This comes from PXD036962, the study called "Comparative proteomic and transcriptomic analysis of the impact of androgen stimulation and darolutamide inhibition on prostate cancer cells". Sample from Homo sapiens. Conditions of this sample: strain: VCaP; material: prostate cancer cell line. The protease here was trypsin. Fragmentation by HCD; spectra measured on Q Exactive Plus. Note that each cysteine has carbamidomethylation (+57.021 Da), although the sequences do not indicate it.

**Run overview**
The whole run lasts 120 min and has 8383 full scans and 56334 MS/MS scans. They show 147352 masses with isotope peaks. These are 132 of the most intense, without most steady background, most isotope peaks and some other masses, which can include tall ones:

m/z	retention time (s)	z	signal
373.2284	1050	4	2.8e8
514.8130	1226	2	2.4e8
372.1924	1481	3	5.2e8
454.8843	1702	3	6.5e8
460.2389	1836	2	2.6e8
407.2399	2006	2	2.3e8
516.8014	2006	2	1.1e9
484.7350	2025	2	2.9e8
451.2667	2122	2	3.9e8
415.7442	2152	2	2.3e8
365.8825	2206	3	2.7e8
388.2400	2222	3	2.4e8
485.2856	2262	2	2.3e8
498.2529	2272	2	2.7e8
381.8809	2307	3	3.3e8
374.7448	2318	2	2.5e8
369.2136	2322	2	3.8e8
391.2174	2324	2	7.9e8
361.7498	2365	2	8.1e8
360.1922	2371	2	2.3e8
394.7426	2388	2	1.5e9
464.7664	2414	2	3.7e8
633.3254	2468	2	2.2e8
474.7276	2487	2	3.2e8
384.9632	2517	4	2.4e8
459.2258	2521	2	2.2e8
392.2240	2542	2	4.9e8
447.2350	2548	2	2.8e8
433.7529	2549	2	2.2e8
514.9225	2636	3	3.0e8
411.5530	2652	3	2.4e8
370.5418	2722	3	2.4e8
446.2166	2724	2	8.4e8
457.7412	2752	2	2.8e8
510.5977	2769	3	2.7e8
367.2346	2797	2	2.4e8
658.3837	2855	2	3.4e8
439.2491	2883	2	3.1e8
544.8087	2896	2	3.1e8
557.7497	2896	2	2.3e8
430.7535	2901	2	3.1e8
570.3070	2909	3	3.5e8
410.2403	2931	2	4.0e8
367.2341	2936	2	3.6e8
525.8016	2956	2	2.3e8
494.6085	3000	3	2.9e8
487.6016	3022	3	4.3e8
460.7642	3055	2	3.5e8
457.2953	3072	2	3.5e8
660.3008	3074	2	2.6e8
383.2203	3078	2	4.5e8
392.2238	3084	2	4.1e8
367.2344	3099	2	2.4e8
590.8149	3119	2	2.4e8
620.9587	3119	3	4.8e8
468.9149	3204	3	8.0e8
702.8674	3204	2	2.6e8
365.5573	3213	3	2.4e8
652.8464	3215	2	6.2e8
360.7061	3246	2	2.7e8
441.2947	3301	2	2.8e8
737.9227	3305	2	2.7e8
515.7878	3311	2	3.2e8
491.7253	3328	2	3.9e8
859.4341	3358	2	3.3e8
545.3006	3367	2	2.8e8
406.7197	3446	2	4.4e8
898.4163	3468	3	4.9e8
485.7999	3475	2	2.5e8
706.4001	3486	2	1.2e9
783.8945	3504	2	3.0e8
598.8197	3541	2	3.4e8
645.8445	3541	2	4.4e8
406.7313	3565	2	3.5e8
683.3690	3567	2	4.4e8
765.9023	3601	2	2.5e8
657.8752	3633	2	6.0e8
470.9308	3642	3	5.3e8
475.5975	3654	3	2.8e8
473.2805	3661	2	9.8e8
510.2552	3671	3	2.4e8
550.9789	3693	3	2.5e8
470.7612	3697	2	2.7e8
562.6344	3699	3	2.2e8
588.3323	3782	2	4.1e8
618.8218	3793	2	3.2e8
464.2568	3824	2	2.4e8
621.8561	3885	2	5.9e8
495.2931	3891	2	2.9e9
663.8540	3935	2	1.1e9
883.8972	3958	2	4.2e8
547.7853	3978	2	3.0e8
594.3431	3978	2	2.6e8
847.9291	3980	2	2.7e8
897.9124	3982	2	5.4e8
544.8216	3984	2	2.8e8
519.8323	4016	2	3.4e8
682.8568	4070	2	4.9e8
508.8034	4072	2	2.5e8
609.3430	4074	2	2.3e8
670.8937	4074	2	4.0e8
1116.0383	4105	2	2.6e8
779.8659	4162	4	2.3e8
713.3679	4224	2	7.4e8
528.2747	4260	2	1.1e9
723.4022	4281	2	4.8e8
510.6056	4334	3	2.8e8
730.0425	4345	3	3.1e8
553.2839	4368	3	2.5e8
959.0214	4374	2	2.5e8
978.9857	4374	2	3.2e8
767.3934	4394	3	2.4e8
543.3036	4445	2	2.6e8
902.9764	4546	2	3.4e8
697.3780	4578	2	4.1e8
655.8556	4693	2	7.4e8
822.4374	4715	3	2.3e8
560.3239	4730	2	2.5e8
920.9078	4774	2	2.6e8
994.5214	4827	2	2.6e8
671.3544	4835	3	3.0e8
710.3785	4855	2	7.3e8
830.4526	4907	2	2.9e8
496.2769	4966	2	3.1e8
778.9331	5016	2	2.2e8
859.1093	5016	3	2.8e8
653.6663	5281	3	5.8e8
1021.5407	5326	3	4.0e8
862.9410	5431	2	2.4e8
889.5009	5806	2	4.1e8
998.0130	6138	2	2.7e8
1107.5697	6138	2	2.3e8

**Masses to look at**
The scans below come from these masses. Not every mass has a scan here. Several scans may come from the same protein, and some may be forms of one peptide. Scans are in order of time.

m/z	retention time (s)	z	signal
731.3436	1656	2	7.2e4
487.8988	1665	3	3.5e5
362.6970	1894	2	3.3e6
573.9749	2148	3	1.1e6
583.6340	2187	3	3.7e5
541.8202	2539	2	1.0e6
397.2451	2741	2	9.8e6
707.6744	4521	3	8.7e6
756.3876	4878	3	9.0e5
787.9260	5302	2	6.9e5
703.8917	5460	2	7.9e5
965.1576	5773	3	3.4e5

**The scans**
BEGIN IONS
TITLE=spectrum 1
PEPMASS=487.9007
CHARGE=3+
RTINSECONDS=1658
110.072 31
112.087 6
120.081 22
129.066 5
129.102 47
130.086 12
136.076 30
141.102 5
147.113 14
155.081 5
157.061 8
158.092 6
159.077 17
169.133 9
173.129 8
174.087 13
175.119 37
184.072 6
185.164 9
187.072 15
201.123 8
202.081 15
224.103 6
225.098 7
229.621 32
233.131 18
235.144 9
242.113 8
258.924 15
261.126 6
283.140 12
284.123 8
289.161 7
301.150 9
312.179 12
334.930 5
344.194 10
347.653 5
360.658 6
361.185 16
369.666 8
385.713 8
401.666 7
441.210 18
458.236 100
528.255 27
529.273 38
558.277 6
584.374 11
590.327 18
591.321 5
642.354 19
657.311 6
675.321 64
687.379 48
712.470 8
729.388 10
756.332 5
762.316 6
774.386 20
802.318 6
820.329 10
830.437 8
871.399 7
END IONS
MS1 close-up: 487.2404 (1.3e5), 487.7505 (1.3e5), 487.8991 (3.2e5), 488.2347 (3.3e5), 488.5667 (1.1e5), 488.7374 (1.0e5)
Peak identities: 175.119 y1+ +R, 361.185 y3+ +GE, 458.236 y4+ +P, 229.621 y4++, 529.273 y5+ +A, 642.354 y6+ +L, 729.388 y7+ +S, 830.437 y8+ +T, 261.126 b2+ +M[Oxidation]I, 820.329 b7+, 158.092 y1-NH3+, 441.210 y4-NH3+, 756.332 b7-CH4SO+, 802.318 b7-H2O+, 401.666 b7-H2O++, 233.131 a2+, 284.123 PGE internal, 110.072 H immonium, 112.087 R-NH3 immonium
Top candidate: M[Oxidation]ISHM[Oxidation]TSLAPGER [0.99]
Source protein: Zinc finger and BTB domain-containing protein 40 (ZBTB40, Q9NUA8)

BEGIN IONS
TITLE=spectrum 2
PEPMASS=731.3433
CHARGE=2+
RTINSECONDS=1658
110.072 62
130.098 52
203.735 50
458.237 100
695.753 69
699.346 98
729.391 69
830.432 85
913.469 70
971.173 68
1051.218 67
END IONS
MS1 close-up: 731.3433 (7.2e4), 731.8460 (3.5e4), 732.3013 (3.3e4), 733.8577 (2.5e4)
Same neutral mass as scan 1, in a different charge state and at about the same time. The peaks in common include scan 1's y4+, y7+ and y8+.
Peak identities: 458.237 y4+, 729.391 y7+ +SLA, 830.432 y8+ +T, 913.469 y9-CH4SO+, 699.346 precursor-CH4SO++, 110.072 H immonium
Top candidate: M[Oxidation]ISHM[Oxidation]TSLAPGER [0.90]
Source protein: Zinc finger and BTB domain-containing protein 40 (ZBTB40, Q9NUA8)

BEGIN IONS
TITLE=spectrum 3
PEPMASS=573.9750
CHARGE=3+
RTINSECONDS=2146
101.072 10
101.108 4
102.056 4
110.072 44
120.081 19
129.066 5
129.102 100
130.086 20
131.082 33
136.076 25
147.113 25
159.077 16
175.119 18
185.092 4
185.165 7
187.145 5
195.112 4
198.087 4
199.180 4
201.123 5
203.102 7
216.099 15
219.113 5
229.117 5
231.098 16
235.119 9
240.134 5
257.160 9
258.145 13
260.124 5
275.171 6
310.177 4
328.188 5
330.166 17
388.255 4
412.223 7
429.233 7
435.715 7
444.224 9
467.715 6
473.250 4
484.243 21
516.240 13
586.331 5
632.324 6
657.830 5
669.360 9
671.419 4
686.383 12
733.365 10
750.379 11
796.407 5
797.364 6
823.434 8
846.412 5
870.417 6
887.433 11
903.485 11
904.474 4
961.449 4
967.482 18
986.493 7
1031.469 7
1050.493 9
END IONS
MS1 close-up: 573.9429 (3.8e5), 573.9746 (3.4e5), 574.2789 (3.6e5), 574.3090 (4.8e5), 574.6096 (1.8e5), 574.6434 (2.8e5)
Peak identities: 147.113 y1+ +K, 275.171 y2+ +Q, 388.255 y3+ +L, 750.379 y7+, 887.433 y8+ +H, 444.224 y8++, 1050.493 y9+ +Y, 796.407 y14++, 129.102 y1-H2O+, 130.086 y1-NH3+, 257.160 y2-H2O+, 258.145 y2-NH3+, 686.383 y7-CH4SO+, 733.365 y7-NH3+, 870.417 y8-NH3+, 412.223 y8-CH4SO++, 435.715 y8-NH3++, 657.830 b12-H2O++, 101.108 a1+, 310.177 EVV-H2O internal, 328.188 EVV internal, 330.166 TEV internal, 429.233 TEVV internal, 101.072 Q immonium, 102.056 E immonium, 110.072 H immonium, 136.076 Y immonium
Top candidate: KTEVVIYHGM[Oxidation]SALQK [0.99]
Source protein: Chromodomain-helicase-DNA-binding protein 1-like (CHD1L, Q86WJ1)

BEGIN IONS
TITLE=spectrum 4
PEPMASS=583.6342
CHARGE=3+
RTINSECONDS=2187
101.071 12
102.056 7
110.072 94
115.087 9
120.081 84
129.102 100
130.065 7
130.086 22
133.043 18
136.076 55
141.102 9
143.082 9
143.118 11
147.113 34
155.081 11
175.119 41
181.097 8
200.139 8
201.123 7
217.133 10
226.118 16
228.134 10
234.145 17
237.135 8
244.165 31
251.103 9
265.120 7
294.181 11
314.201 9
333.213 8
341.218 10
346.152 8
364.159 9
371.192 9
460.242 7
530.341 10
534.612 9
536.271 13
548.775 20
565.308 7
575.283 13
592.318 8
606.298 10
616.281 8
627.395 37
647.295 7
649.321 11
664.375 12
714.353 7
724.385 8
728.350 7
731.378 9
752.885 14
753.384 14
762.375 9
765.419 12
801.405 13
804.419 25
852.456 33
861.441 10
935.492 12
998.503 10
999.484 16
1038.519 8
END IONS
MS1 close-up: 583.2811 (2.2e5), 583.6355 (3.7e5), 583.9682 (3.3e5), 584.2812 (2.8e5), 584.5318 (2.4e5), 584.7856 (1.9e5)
Peak identities: 147.113 y1+ +K, 294.181 y2+ +F, 762.375 y6+, 861.441 y7+ +V, 998.503 y8+ +H, 724.385 y12++, 752.885 y13++ +G, 801.405 y14++ +P, 534.612 y14+++, 728.350 b13++, 129.102 y1-H2O+, 130.086 y1-NH3+, 536.271 b10-NH3++, 217.133 a2+, 226.118 PGA internal, 101.071 Q immonium, 102.056 E immonium, 110.072 H immonium, 120.081 F immonium, 753.384 y13++ isotope
Top candidate: FPGALQHHVTTEHFK [0.99]
Source protein: Zinc finger and BTB domain-containing protein 40 (ZBTB40, Q9NUA8)

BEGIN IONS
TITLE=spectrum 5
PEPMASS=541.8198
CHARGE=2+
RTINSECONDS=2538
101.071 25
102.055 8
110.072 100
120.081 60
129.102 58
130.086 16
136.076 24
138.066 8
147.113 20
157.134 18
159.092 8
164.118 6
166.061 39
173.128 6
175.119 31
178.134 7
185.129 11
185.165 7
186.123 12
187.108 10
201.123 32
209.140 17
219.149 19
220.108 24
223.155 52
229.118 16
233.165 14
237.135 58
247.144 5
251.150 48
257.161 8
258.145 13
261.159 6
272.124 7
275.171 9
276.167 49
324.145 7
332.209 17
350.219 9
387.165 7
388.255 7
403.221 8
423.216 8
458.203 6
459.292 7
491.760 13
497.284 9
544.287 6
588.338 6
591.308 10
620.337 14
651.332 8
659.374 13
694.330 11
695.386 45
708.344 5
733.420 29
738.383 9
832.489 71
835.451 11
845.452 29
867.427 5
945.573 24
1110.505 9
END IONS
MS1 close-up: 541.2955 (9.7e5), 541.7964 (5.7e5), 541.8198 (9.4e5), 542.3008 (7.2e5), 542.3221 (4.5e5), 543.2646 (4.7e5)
Peak identities: 175.119 y1+ +R, 620.337 y6+, 733.420 y7+ +L, 832.489 y8+ +V, 945.573 y9+ +L, 251.150 b2+ +HL, 350.219 b3+ +V, 332.209 b3-H2O+, 223.155 a2+, 110.072 H immonium
Top candidate: HLVLSSGTLR [0.99]
Source protein: Peroxidasin homolog (PXDN, Q92626)

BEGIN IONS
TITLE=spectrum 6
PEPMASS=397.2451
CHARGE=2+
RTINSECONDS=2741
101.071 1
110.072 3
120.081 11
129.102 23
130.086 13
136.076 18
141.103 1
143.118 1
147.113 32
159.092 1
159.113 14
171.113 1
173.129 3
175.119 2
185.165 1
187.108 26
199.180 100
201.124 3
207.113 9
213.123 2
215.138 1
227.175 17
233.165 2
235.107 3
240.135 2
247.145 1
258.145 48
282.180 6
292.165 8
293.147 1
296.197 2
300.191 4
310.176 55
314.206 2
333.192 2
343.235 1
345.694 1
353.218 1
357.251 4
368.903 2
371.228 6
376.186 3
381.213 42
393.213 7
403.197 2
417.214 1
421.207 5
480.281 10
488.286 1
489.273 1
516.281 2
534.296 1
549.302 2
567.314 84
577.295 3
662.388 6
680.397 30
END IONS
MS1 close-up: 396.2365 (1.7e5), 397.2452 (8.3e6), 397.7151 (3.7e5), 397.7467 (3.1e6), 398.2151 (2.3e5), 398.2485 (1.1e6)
Peak identities: 147.113 y1+ +K, 480.281 y4+ +LYG, 567.314 y5+ +S, 680.397 y6+ +L, 227.175 b2+ +LL, 314.206 b3+ +S, 129.102 y1-H2O+, 130.086 y1-NH3+, 187.108 y2-NH3+, 549.302 y5-H2O+, 662.388 y6-H2O+, 296.197 b3-H2O+, 199.180 a2+, 173.129 LS-CO internal, 201.124 LS internal, 421.207 SLYG internal, 136.076 Y immonium
Top candidate: LLSLYGK [0.85]; else LLSLGYK [0.05]
Source protein: Isoform 4 of Carnitine O-palmitoyltransferase 1, muscle isoform (CPT1B, Q92523-4)

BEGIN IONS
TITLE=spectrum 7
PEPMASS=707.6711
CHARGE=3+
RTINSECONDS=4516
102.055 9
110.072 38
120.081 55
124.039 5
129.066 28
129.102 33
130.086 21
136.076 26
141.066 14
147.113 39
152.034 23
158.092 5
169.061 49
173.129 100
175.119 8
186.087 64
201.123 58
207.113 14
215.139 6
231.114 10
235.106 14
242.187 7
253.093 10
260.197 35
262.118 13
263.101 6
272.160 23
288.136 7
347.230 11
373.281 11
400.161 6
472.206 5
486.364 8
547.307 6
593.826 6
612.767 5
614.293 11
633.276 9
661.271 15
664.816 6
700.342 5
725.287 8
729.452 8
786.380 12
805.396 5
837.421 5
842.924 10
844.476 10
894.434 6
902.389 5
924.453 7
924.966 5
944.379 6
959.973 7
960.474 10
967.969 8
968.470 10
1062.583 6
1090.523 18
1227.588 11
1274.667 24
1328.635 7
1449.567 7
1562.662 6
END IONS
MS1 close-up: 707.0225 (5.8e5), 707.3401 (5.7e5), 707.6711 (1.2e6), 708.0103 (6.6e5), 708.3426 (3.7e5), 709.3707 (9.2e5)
Peak identities: 147.113 y1+ +K, 260.197 y2+ +L, 373.281 y3+ +I, 486.364 y4+ +L, 729.452 y6+ +NE, 844.476 y7+ +D, 1062.583 y9+ +AF, 1274.667 y11+ +PD, 894.434 y15++, 967.969 y16++ +F, 186.087 b2+ +GQ, 472.206 b8++, 129.102 y1-H2O+, 130.086 y1-NH3+, 242.187 y2-H2O+, 169.061 b2-NH3+, 158.092 a2+, 400.161 FDH internal, 102.055 E immonium, 110.072 H immonium, 120.081 F immonium, 968.470 y16++ isotope
Top candidate: GQFNFDHPDAFDNELILK with an M+1 precursor [0.85]
Source protein: Uridine-cytidine kinase 2 (UCK2, Q9BZX2)

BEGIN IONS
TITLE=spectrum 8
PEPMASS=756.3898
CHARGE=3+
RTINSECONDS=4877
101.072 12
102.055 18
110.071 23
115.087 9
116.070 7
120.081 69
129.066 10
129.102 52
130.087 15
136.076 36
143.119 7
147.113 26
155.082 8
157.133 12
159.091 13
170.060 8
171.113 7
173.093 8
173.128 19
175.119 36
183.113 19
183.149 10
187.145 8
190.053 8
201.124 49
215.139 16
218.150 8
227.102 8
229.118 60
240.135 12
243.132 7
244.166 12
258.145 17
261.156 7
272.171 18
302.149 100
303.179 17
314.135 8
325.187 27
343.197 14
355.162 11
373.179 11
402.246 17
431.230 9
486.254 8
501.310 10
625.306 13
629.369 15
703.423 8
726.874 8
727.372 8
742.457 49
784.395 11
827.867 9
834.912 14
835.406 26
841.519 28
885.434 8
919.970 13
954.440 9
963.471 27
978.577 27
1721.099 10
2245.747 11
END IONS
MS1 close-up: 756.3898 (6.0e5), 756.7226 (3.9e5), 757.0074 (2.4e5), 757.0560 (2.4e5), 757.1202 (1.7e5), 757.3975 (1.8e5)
Peak identities: 175.119 y1+ +R, 303.179 y2+ +Q, 402.246 y3+ +V, 501.310 y4+ +V, 629.369 y5+ +Q, 742.457 y6+ +L, 841.519 y7+ +V, 978.577 y8+ +H, 726.874 y12++, 784.395 y13++ +D, 834.912 y14++ +T, 919.970 y16++ +GL, 963.471 y17++ +S, 229.118 b2+ +LD, 486.254 b5+ +LSG, 201.124 a2+, 240.135 LSG-H2O internal, 258.145 LSG internal, 101.072 Q immonium, 102.055 E immonium, 110.071 H immonium, 727.372 y12++ isotope
Top candidate: LDLSGLTDDETEHVLQVVQR [0.99]
Source protein: Rab effector MyRIP (MYRIP, Q8NFW9)

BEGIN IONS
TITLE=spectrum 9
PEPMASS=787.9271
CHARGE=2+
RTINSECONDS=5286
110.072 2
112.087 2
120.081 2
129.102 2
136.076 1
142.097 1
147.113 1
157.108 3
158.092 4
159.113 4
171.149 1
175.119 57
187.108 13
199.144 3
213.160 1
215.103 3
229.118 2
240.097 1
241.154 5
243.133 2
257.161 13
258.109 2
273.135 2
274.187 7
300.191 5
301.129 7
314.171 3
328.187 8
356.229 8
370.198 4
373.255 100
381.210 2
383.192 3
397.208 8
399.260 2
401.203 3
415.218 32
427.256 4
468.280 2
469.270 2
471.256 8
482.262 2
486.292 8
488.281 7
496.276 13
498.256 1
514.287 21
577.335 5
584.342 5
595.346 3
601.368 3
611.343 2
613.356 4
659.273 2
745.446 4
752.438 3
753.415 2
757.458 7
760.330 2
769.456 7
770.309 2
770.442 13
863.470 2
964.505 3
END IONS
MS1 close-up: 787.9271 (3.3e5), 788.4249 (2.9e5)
Peak identities: none
Top candidate: not identified

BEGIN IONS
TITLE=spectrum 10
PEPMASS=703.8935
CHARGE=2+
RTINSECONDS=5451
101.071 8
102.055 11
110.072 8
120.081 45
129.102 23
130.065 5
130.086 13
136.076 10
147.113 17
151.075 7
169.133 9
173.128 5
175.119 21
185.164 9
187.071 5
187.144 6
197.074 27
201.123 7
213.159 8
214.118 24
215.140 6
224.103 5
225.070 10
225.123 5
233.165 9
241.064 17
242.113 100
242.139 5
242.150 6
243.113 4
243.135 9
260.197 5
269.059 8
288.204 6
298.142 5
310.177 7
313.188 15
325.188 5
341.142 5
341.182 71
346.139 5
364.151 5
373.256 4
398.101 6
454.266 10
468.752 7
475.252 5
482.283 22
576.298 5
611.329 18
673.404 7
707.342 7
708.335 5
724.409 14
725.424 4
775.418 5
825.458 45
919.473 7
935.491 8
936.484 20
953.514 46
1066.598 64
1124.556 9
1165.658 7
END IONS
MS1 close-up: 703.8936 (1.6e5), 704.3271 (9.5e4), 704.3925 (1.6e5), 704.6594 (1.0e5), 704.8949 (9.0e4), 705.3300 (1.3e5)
Peak identities: 175.119 y1+ +R, 288.204 y2+ +L, 482.283 y4+ +GH, 611.329 y5+ +E, 724.409 y6+ +L, 825.458 y7+ +T, 953.514 y8+ +Q, 1066.598 y9+ +L, 1165.658 y10+ +V, 242.113 b2+ +[Formyl]-NV, 341.182 b3+ +V, 454.266 b4+ +L, 936.484 y8-NH3+, 468.752 y8-NH3++, 224.103 b2-H2O+, 214.118 a2+, 313.188 a3+, 185.164 VL-CO internal, 187.071 EG internal, 187.144 TL-CO internal, 213.159 VL internal, 215.140 TL internal, 225.123 LE-H2O internal, 242.150 LQ internal, 243.135 LE internal, 101.071 Q immonium, 102.055 E immonium, 110.072 H immonium
Top candidate: [Formyl]-NVVLQTLEGHLR [0.85]
Source protein: Flotillin-2 (FLOT2, Q14254)

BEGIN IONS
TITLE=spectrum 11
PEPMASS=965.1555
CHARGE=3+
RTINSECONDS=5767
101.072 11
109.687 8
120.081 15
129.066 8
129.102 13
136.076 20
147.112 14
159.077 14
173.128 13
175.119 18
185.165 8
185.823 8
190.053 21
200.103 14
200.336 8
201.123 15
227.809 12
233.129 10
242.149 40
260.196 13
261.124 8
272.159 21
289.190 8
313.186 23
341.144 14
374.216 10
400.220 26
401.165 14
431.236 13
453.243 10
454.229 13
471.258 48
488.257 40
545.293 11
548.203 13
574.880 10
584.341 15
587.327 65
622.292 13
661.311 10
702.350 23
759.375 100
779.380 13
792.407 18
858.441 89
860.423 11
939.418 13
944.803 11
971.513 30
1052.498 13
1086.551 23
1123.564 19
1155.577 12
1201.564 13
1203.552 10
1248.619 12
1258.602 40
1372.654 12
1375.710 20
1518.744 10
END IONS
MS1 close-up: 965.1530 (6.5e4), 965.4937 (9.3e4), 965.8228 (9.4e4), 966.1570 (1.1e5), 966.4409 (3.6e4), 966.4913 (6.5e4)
Peak identities: 175.119 y1+ +R, 374.216 y3+ +AQ, 431.236 y4+ +G, 488.257 y5+ +G, 587.327 y6+ +V, 702.350 y7+ +D, 759.375 y8+ +G, 858.441 y9+ +V, 971.513 y10+ +I, 1086.551 y11+ +D, 1201.564 y12+ +D, 1258.602 y13+ +G, 1518.744 y15+ +M[Oxidation]I, 1155.577 y23++, 159.077 b2+ +SA, 272.159 b3+ +L, 400.220 b4+ +Q, 471.258 b5+ +A, 584.341 b6+ +I, 1375.710 b14+, 1123.564 y23-CH4SO++, 453.243 b5-H2O+, 454.229 b5-NH3+, 129.066 GA internal, 200.103 QA internal, 242.149 LQ internal, 313.186 ALQ internal, 401.165 IGDD internal, 101.072 Q immonium
Top candidate: SALQAIGVEAHQAVM[Oxidation]IGDDIVGDVGGAQR [0.99]
Source protein: Phospholysine phosphohistidine inorganic pyrophosphate phosphatase (LHPP, Q9H008)

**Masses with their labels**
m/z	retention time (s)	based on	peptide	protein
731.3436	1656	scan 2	M[Oxidation]ISHM[Oxidation]TSLAPGER	ZBTB40
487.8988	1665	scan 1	M[Oxidation]ISHM[Oxidation]TSLAPGER	ZBTB40
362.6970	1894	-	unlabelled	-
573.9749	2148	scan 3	KTEVVIYHGM[Oxidation]SALQK	CHD1L
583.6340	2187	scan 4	FPGALQHHVTTEHFK	ZBTB40
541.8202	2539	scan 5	HLVLSSGTLR	PXDN
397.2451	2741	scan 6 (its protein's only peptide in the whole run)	LLSLYGK	CPT1B (rests on one peptide)
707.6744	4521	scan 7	GQFNFDHPDAFDNELILK with an M+1 precursor	UCK2
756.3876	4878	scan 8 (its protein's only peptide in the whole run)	LDLSGLTDDETEHVLQVVQR	MYRIP (rests on one peptide)
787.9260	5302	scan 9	unlabelled	-
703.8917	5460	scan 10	[Formyl]-NVVLQTLEGHLR	FLOT2
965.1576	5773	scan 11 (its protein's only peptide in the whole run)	SALQAIGVEAHQAVM[Oxidation]IGDDIVGDVGGAQR	LHPP (rests on one peptide)

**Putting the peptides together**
- Scans 1, 2 and 4: 2 peptides of Zinc finger and BTB domain-containing protein 40 (ZBTB40, Q9NUA8). These scans cover residues 486-498 and 1115-1129 of its 1239 residues.